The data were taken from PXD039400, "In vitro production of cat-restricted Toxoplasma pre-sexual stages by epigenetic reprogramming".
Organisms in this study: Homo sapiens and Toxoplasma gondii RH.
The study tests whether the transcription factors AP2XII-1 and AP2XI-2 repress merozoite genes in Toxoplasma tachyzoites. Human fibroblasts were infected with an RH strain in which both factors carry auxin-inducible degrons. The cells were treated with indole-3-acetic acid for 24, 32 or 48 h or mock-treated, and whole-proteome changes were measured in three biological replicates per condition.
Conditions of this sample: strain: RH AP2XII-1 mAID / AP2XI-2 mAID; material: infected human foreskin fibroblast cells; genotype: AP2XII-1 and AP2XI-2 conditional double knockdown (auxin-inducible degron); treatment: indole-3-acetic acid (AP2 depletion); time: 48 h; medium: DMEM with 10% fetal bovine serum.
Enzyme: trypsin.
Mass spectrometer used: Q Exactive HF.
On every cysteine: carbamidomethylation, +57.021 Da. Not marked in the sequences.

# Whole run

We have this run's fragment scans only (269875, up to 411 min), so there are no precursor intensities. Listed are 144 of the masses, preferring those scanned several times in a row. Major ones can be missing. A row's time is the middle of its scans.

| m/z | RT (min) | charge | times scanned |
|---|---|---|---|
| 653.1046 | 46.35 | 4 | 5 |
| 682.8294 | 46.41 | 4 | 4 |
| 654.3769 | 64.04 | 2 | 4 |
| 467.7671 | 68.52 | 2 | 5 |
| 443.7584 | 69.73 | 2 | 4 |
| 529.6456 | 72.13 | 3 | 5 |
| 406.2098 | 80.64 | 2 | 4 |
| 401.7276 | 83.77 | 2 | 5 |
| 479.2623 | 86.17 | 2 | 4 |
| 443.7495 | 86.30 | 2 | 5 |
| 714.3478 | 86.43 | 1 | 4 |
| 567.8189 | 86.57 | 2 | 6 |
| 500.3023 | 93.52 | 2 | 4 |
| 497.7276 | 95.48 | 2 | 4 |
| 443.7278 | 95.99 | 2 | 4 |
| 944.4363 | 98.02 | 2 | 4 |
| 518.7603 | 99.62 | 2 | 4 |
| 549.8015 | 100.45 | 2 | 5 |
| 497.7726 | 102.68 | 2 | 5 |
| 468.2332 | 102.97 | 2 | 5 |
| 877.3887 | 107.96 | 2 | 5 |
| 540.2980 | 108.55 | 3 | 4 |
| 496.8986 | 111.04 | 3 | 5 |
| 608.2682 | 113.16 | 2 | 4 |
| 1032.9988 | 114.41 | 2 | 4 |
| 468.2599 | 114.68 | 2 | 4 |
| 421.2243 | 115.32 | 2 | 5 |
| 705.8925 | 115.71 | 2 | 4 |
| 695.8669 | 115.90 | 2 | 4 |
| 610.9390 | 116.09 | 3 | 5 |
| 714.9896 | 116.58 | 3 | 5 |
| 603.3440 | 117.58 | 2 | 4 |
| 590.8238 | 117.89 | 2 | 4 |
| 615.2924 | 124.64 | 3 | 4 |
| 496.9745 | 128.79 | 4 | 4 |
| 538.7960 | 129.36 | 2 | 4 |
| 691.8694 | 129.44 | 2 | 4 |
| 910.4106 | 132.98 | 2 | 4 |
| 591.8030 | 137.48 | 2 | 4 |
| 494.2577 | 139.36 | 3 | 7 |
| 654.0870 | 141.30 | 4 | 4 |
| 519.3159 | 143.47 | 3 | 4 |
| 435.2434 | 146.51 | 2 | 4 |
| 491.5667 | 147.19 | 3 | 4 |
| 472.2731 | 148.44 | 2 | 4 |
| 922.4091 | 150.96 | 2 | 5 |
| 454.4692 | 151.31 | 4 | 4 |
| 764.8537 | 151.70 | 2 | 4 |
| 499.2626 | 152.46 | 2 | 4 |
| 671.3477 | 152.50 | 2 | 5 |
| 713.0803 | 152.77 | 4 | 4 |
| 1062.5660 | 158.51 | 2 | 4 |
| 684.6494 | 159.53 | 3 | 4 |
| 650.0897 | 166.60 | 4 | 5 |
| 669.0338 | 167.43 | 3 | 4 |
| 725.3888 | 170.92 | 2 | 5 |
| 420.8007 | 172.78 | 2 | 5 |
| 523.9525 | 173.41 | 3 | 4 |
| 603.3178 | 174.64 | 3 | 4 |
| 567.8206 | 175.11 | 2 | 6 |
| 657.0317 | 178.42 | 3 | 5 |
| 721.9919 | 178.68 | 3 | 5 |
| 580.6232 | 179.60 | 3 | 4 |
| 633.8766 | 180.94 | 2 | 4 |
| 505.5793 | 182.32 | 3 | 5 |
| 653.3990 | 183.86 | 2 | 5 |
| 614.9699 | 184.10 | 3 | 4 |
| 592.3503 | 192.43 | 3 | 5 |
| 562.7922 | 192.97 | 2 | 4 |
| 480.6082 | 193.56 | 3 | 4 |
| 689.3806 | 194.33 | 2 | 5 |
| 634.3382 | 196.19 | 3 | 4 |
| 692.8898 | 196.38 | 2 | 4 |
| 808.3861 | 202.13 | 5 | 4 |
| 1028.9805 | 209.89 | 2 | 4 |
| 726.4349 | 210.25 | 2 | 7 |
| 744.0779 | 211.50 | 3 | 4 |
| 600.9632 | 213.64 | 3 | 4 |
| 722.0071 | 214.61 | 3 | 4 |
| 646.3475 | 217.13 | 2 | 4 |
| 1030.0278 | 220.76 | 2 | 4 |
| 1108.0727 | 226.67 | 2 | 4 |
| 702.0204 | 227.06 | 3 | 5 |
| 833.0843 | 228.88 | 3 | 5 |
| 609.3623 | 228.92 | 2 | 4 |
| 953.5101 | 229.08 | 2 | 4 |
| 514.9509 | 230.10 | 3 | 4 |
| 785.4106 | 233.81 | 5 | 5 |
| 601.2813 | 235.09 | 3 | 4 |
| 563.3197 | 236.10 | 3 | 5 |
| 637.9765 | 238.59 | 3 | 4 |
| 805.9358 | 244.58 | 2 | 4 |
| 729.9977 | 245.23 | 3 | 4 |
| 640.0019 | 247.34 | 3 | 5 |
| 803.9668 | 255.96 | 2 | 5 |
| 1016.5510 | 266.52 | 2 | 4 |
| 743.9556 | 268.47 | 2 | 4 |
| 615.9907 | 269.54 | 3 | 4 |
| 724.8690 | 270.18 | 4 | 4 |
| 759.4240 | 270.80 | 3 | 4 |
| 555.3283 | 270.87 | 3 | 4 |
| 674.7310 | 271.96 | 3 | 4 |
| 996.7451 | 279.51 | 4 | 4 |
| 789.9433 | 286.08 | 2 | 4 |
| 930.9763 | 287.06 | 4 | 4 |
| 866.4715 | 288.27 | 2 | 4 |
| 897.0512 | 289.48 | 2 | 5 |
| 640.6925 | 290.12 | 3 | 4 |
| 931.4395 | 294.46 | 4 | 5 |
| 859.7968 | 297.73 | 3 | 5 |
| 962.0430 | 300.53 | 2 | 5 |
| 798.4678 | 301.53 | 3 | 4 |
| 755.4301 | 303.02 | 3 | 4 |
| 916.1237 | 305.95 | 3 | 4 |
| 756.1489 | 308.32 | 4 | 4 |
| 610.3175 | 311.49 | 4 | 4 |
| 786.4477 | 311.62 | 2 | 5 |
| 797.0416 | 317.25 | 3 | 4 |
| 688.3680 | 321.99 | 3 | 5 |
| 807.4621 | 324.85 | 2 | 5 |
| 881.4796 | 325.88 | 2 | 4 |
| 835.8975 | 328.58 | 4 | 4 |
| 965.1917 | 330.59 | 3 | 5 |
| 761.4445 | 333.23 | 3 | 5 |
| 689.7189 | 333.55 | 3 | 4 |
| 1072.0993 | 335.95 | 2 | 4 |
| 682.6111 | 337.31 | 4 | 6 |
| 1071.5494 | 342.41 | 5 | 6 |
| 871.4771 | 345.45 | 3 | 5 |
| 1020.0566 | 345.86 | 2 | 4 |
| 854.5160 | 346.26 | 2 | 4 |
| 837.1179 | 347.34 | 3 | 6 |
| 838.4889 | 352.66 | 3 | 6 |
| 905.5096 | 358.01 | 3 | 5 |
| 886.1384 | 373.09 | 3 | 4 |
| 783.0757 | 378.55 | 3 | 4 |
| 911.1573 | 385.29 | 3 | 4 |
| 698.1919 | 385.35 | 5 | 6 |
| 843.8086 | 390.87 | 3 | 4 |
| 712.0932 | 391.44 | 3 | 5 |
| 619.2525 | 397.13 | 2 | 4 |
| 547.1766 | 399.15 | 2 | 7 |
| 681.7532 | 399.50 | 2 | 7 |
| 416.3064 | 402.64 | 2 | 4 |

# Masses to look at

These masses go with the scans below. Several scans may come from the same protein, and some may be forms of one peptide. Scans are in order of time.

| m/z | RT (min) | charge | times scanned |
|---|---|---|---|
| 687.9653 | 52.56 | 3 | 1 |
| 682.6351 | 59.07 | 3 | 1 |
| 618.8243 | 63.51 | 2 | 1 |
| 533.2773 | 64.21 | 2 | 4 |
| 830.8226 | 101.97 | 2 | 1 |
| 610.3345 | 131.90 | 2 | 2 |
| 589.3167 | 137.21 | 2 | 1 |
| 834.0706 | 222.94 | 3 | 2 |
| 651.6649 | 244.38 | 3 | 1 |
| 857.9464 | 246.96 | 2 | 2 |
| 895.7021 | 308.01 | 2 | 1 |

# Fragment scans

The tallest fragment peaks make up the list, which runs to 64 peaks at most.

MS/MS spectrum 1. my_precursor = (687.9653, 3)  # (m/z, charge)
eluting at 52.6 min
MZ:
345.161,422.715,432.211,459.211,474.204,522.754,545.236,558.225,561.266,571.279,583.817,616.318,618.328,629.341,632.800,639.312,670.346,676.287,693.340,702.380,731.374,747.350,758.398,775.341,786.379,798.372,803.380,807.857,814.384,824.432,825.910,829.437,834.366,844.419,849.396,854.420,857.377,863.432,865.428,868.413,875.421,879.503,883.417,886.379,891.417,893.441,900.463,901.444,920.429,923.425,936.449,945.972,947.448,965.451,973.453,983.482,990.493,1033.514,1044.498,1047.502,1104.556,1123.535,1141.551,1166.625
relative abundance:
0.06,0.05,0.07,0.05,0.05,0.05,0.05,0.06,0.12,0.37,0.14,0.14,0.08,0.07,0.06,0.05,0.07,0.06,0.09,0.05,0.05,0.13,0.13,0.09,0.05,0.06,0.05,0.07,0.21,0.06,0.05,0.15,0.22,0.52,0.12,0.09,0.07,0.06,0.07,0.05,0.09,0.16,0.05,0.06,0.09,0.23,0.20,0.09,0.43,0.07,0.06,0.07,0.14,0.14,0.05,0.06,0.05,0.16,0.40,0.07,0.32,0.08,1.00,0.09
Candidates, best first: {"TDM[Oxidation]AGYEHPPLSADEGAER": "fairly high, 90%"}
Protein: Putative carbonyl reductase 1 (TGRH88_015230, A0A7J6KD19, Toxoplasma gondii)
Fragment matches: 522.754 (y10++), 558.225 (b10++), 561.266 (y5+), 571.279 (y11++), 676.287 (y6+), 814.384 (y15++), 834.366 (y8+), 891.417 (y17-CH4SO++), 923.425 (y17++), 947.448 (y9+), 1044.498 (y10+), 1123.535 (y11-H2O+), 1141.551 (y11+)

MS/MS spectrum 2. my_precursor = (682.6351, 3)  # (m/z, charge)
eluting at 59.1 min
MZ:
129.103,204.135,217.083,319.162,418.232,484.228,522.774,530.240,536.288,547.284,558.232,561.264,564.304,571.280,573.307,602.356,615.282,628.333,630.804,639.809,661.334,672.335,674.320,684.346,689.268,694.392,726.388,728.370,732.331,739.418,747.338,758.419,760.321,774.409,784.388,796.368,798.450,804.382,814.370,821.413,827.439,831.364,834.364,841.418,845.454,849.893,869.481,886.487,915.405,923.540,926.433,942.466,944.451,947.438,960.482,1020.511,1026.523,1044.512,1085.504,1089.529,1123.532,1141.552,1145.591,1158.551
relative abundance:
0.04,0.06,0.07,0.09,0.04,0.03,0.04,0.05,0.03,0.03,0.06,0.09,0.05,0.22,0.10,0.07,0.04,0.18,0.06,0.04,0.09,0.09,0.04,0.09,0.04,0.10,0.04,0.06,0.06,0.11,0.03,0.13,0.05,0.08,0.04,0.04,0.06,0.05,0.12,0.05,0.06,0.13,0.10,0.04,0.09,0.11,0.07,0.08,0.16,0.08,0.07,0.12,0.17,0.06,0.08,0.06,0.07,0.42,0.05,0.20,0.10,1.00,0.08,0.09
Against scan 1, the neutral mass is about 15.99 Da lighter. Shared peaks include that scan's y5+, y8+, y9+, y11+, y11++ and y15++.
Candidates, best first: {"TDMAGYEHPPLSADEGAER": "high, 99%"}
Protein: Putative carbonyl reductase 1 (TGRH88_015230, A0A7J6KD19, Toxoplasma gondii)
Fragment matches: 217.083 (b2+), 561.264 (y5+), 571.280 (y11++), 630.804 (y12-H2O++), 639.809 (y12++), 747.338 (y7+), 814.370 (y15++), 834.364 (y8+), 849.893 (y16++), 915.405 (y17++), 947.438 (y9+), 1123.532 (y11-H2O+), 1141.552 (y11+)

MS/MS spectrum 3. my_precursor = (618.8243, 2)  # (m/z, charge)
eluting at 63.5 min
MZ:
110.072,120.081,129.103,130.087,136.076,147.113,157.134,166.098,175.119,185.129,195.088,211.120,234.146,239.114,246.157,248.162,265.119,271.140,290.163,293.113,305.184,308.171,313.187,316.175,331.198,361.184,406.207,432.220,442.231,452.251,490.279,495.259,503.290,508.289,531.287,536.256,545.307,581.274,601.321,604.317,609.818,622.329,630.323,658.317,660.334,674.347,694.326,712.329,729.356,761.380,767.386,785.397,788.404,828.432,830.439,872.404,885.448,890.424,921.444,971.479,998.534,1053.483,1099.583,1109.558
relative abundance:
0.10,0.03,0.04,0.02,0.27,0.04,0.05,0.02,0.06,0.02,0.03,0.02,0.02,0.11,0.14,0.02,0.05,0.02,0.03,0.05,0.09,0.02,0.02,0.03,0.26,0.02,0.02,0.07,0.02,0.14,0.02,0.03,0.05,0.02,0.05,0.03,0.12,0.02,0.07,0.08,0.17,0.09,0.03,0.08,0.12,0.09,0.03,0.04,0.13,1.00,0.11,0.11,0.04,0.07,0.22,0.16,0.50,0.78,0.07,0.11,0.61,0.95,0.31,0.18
Candidates, best first: {"HTIGVNYFGTK": "high, 99%"}
Protein: Putative carbonyl reductase 1 (TGRH88_015230, A0A7J6KD19, Toxoplasma gondii)
Fragment matches: 110.072 (immonium H), 120.081 (immonium F), 129.103 (y1-H2O+), 130.087 (y1-NH3+), 136.076 (immonium Y), 147.113 (y1+), 211.120 (a2+), 239.114 (b2+), 248.162 (y2+), 271.140 (int GVN), 305.184 (y3+), 406.207 (y7-NH3++), 452.251 (y4+), 490.279 (b5-H2O+), 508.289 (b5+), 604.317 (b6-H2O+), 609.818 (p-H2O++), 622.329 (b6+), 712.329 (y6-NH3+), 729.356 (y6+), 767.386 (b7-H2O+), 785.397 (b7+), 828.432 (y7+), 885.448 (y8+), 971.479 (b9-H2O+), 998.534 (y9+), 1099.583 (y10+)

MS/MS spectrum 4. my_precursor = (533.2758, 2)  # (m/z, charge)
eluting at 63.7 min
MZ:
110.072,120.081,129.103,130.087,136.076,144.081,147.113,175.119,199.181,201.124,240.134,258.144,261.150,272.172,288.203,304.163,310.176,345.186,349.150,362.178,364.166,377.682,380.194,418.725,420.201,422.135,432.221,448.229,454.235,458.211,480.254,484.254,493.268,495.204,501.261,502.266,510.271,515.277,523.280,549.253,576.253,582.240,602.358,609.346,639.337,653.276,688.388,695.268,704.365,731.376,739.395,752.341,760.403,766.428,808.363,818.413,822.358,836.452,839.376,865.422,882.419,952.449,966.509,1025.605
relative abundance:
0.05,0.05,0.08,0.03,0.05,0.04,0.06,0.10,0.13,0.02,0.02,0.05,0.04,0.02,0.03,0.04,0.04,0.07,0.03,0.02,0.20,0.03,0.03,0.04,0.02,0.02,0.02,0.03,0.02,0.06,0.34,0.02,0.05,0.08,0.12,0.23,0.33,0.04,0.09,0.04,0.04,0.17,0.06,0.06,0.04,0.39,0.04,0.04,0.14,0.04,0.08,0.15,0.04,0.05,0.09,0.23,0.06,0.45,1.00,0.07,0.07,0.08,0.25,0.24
Candidates, best first: {"IISVASMCGK": "high, 99%"}
Protein: Putative carbonyl reductase 1 (TGRH88_015230, A0A7J6KD19, Toxoplasma gondii)
Fragment matches: 129.103 (y1-H2O+), 130.087 (y1-NH3+), 147.113 (y1+), 199.181 (a2+), 240.134 (int SVA-H2O), 258.144 (int SVA), 364.166 (y3+), 495.204 (y4+), 582.240 (y5+), 653.276 (y6+), 752.341 (y7+), 822.358 (y8-NH3+), 839.376 (y8+)

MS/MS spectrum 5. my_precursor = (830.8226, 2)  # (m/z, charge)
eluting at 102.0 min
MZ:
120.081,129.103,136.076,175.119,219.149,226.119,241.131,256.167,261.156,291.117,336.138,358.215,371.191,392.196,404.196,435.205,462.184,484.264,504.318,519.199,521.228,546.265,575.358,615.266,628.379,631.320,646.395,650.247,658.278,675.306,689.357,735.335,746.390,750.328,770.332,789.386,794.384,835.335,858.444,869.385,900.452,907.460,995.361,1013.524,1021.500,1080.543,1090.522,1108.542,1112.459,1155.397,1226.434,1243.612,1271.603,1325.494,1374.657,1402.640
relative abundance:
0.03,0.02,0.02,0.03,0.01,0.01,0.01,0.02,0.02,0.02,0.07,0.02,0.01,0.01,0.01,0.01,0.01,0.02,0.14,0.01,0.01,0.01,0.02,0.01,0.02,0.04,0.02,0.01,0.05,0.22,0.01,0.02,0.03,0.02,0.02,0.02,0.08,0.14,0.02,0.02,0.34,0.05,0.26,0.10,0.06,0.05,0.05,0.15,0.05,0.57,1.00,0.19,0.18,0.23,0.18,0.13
Candidates, best first: {"GMFVACCCPGWCR": "high, 99%"}
Protein: Putative carbonyl reductase 1 (TGRH88_015230, A0A7J6KD19, Toxoplasma gondii)
Fragment matches: 120.081 (immonium F), 175.119 (y1+), 336.138 (b3+), 435.205 (b4+), 521.228 (y3+), 658.278 (y5-NH3+), 675.306 (y5+), 835.335 (y6+), 995.361 (y7+), 1155.397 (y8+), 1226.434 (y9+), 1325.494 (y10+)

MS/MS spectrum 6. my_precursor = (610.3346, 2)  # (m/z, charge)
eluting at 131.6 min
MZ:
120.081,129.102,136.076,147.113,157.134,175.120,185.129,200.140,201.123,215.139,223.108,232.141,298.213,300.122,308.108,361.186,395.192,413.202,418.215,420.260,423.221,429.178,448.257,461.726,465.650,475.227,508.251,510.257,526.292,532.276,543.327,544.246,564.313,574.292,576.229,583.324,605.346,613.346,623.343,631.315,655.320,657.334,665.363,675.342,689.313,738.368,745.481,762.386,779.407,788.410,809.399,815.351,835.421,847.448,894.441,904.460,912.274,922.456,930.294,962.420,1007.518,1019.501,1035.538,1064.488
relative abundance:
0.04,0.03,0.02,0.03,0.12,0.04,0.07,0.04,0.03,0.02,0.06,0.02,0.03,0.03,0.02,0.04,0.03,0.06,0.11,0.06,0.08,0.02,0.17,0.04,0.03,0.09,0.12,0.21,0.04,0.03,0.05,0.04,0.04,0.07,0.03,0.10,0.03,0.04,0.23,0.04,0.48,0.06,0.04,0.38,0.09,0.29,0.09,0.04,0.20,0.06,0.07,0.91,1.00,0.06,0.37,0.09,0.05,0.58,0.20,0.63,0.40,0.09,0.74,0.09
Candidates, best first: {"AILSPDLSFEK": "high, 99%"}
Protein: Putative carbonyl reductase 1 (TGRH88_015230, A0A7J6KD19, Toxoplasma gondii)
Fragment matches: 120.081 (immonium F), 129.102 (y1-H2O+), 147.113 (y1+), 157.134 (a2+), 185.129 (b2+), 298.213 (b3+), 300.122 (int SPD), 413.202 (int LSPD), 418.215 (y7++), 423.221 (y3+), 461.726 (y8++), 510.257 (y4+), 623.343 (y5+), 689.313 (int PDLSFE), 738.368 (y6+), 835.421 (y7+), 922.456 (y8+), 1035.538 (y9+)

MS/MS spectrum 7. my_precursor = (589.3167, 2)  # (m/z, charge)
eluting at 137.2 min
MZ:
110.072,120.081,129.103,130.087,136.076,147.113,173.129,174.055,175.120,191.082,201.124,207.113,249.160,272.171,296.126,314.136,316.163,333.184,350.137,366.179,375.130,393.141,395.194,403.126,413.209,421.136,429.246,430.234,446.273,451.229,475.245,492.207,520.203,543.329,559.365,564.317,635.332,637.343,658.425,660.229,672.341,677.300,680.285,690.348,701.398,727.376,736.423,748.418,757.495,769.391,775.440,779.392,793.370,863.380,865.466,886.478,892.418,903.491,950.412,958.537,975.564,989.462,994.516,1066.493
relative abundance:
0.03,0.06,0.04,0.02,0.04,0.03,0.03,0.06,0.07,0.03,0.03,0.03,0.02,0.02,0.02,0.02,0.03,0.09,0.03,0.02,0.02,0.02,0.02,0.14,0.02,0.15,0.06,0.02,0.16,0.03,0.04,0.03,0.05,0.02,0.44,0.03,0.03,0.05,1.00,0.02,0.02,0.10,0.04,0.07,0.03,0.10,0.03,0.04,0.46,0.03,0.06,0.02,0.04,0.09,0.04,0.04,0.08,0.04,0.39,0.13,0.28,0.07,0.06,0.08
Candidates, best first: {"DSW[Dioxidation]VVLLGTR": "fairly high, 90%"}
Protein: Putative carbonyl reductase 1 (TGRH88_015230, A0A7J6KD19, Toxoplasma gondii)
Fragment matches: 175.120 (y1+), 316.163 (y3-NH3+), 333.184 (y3+), 393.141 (a3+), 403.126 (b3-H2O+), 421.136 (b3+), 429.246 (y4-NH3+), 446.273 (y4+), 492.207 (a4+), 520.203 (b4+), 658.425 (y6+), 757.495 (y7+), 958.537 (y8-NH3+), 975.564 (y8+)

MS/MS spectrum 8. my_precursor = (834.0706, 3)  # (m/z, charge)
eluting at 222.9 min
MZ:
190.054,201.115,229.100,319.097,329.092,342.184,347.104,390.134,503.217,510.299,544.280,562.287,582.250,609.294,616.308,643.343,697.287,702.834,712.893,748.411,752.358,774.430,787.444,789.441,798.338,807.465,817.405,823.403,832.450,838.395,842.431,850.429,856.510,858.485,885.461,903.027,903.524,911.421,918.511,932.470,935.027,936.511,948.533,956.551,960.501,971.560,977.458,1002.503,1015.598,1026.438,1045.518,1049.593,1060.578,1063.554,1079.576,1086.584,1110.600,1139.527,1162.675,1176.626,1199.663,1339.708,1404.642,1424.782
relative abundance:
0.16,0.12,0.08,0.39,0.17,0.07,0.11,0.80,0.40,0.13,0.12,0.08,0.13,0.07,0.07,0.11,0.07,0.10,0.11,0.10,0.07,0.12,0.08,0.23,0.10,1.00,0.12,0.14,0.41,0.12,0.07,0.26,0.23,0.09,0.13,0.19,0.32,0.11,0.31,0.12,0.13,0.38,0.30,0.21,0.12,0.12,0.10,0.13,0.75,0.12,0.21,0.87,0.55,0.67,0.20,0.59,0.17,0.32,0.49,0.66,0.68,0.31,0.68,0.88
Candidates, best first: {"ECGLPMLPVVHQLDITDSTSCK": "fairly high, 90%"}
Protein: Putative carbonyl reductase 1 (TGRH88_015230, A0A7J6KD19, Toxoplasma gondii)
Fragment matches: 329.092 (b3-H2O+), 347.104 (b3+), 582.250 (y5+), 697.287 (y6+), 702.834 (y12++), 752.358 (y13++), 798.338 (y7+), 850.429 (y15++), 911.421 (y8+), 1026.438 (y9+), 1045.518 (b19-NH3++), 1139.527 (y10+), 1404.642 (y12+)
Apparently also in the isolation window: SLEYLDLSFNQIAR, charge 2, m/z 834.94; its peaks: 748.411 (y6+), 948.533 (y8+), 1063.554 (y9+), 1339.708 (y11+)

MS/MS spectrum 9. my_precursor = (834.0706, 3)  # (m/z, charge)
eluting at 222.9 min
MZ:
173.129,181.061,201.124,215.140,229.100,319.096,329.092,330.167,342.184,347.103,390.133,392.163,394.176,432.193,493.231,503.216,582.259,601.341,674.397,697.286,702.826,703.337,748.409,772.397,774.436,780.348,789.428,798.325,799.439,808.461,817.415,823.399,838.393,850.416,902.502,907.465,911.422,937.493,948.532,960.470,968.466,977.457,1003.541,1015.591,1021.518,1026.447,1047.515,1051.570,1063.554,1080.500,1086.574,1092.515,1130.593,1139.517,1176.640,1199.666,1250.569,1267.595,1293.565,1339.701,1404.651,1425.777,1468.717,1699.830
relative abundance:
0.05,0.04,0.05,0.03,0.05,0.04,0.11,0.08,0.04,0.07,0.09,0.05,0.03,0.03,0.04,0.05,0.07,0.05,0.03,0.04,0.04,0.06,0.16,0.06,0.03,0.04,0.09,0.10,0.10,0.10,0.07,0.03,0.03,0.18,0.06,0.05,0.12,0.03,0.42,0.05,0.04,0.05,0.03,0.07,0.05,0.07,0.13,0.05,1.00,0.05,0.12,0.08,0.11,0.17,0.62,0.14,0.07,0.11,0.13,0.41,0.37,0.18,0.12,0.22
Same precursor as scan 8 and at about the same time. The peaks in common include that scan's y6+, y7+, y8+, y9+, y10+, y12+, y12++ and y15++.
Candidates, best first: {"ECGLPMLPVVHQLDITDSTSCK": "high, 99%"}
Protein: Putative carbonyl reductase 1 (TGRH88_015230, A0A7J6KD19, Toxoplasma gondii)
Fragment matches: 329.092 (b3-H2O+), 342.184 (int LPM), 347.103 (b3+), 394.176 (y3+), 582.259 (y5+), 674.397 (int PVVHQL), 697.286 (y6+), 702.826 (y12++), 798.325 (y7+), 850.416 (y15++), 911.422 (y8+), 1026.447 (y9+), 1139.517 (y10+), 1250.569 (y11-NH3+), 1267.595 (y11+), 1404.651 (y12+), 1699.830 (y15+)
Apparently also in the isolation window: SLEYLDLSFNQIAR, charge 2, m/z 834.94; its peaks: 201.124 (b2+), 330.167 (b3+), 493.231 (b4+), 601.341 (y5+), 748.409 (y6+), 948.532 (y8+), 1063.554 (y9+), 1176.640 (y10+), 1339.701 (y11+)

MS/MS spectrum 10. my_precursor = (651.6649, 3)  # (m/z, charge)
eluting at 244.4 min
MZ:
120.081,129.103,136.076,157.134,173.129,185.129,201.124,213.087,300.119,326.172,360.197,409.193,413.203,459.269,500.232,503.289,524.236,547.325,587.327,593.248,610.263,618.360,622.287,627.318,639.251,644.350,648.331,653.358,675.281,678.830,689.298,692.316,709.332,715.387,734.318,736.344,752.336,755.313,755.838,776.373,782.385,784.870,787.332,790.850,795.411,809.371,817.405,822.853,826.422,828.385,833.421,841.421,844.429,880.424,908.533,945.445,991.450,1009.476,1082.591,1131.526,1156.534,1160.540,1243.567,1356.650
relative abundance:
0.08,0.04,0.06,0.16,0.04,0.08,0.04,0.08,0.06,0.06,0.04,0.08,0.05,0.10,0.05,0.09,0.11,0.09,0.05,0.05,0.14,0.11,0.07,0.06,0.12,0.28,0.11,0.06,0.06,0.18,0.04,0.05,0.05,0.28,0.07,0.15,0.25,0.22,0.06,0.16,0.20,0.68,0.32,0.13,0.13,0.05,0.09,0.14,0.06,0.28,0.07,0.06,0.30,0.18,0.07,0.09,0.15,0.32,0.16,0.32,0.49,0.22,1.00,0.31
Relative to scan 6, the neutral mass is about 733.32 Da heavier. Recurring here: scan 6's b2+. Shifted by that mass, divided by the ion's charge: that scan's y1+ to 880.424 (y7+ here), y3+ to 1156.534 (y9+ here), y4+ to 1243.567 (y10+ here), y5+ to 1356.650 (y11+ here), y7++ to 784.870 (y13++ here).
Candidates, best first: {"AILSPDLSFEKLDDMMK": "high, 99%"}
Protein: Putative carbonyl reductase 1 (TGRH88_015230, A0A7J6KD19, Toxoplasma gondii)
Fragment matches: 120.081 (immonium F), 129.103 (y1-H2O+), 157.134 (a2+), 173.129 (int LS-CO), 185.129 (b2+), 201.124 (int LS), 213.087 (int PD), 300.119 (int SPD), 326.172 (int PDL), 409.193 (y3+), 413.203 (int LSPD), 622.287 (y10++), 639.251 (y5+), 678.830 (y11++), 715.387 (b13++), 734.318 (y6-H2O+), 736.344 (y12++), 752.336 (y6+), 784.870 (y13++), 828.385 (y14++), 880.424 (y7+), 991.450 (y8-H2O+), 1009.476 (y8+), 1156.534 (y9+), 1243.567 (y10+), 1356.650 (y11+)

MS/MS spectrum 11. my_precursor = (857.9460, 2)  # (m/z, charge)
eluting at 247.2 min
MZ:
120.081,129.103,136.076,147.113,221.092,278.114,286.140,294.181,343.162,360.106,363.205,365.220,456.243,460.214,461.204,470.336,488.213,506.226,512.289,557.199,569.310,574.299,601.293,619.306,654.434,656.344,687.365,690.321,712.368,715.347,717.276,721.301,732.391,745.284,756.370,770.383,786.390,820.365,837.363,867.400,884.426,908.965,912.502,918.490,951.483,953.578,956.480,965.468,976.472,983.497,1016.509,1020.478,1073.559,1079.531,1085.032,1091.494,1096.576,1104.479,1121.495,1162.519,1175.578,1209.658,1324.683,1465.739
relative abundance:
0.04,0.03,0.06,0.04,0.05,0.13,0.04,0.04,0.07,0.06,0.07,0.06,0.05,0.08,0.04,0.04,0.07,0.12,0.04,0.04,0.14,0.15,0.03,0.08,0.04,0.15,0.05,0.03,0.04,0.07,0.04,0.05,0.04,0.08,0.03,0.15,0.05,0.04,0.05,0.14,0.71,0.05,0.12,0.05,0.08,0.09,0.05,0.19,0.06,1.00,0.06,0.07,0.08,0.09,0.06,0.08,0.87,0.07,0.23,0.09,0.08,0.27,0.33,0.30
Candidates, best first: {"YGGLDLLVNNSGFAFK": "high, 99%"}
Protein: Putative carbonyl reductase 1 (TGRH88_015230, A0A7J6KD19, Toxoplasma gondii)
Fragment matches: 120.081 (immonium F), 129.103 (y1-H2O+), 136.076 (immonium Y), 147.113 (y1+), 221.092 (b2+), 278.114 (b3+), 286.140 (int GLD), 294.181 (y2+), 343.162 (int GGLD), 365.220 (y3+), 488.213 (b5-H2O+), 506.226 (b5+), 512.289 (y4+), 569.310 (y5+), 601.293 (b6-H2O+), 619.306 (b6+), 656.344 (y6+), 732.391 (b7+), 770.383 (y7+), 867.400 (y8-NH3+), 884.426 (y8+), 983.497 (y9+), 1096.576 (y10+), 1209.658 (y11+), 1324.683 (y12+)

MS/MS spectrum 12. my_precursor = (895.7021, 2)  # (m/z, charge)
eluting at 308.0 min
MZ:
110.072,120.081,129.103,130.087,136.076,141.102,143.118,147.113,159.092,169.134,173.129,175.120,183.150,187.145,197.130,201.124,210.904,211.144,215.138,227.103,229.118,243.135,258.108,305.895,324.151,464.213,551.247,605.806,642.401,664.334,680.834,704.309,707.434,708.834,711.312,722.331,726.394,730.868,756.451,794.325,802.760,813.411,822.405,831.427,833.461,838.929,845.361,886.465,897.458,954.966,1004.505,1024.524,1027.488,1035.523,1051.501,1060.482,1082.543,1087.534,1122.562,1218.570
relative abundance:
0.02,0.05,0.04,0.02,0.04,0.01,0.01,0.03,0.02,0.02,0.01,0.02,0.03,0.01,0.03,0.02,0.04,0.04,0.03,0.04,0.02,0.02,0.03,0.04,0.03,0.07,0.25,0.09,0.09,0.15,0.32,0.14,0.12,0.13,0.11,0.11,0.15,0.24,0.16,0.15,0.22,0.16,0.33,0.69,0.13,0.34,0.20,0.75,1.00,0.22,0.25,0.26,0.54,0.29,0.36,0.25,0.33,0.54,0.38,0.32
Candidates, best first: no peptide assigned

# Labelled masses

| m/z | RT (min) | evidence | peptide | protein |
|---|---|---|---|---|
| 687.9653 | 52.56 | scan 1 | TDM[Oxidation]AGYEHPPLSADEGAER | Putative carbonyl reductase 1 (A0A7J6KD19) |
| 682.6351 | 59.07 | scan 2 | TDMAGYEHPPLSADEGAER | Putative carbonyl reductase 1 (A0A7J6KD19) |
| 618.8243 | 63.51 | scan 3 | HTIGVNYFGTK | Putative carbonyl reductase 1 (A0A7J6KD19) |
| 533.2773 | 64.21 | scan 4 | IISVASMCGK | Putative carbonyl reductase 1 (A0A7J6KD19) |
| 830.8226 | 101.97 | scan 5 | GMFVACCCPGWCR | Putative carbonyl reductase 1 (A0A7J6KD19) |
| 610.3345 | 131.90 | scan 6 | AILSPDLSFEK | Putative carbonyl reductase 1 (A0A7J6KD19) |
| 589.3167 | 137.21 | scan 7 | DSW[Dioxidation]VVLLGTR | Putative carbonyl reductase 1 (A0A7J6KD19) |
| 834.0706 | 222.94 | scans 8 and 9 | ECGLPMLPVVHQLDITDSTSCK | Putative carbonyl reductase 1 (A0A7J6KD19) |
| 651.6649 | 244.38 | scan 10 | AILSPDLSFEKLDDMMK | Putative carbonyl reductase 1 (A0A7J6KD19) |
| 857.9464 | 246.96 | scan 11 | YGGLDLLVNNSGFAFK | Putative carbonyl reductase 1 (A0A7J6KD19) |
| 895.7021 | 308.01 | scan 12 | unknown | - |

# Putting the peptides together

- Scans 1, 2, 3, 4, 5, 6, 7, 8, 9, 10 and 11: 9 peptides of Putative carbonyl reductase 1 (TGRH88_015230, A0A7J6KD19, Toxoplasma gondii). These scans cover residues 30-39, 53-74, 84-99, 112-122, 138-147, 160-176 and 227-258 of its 305 residues.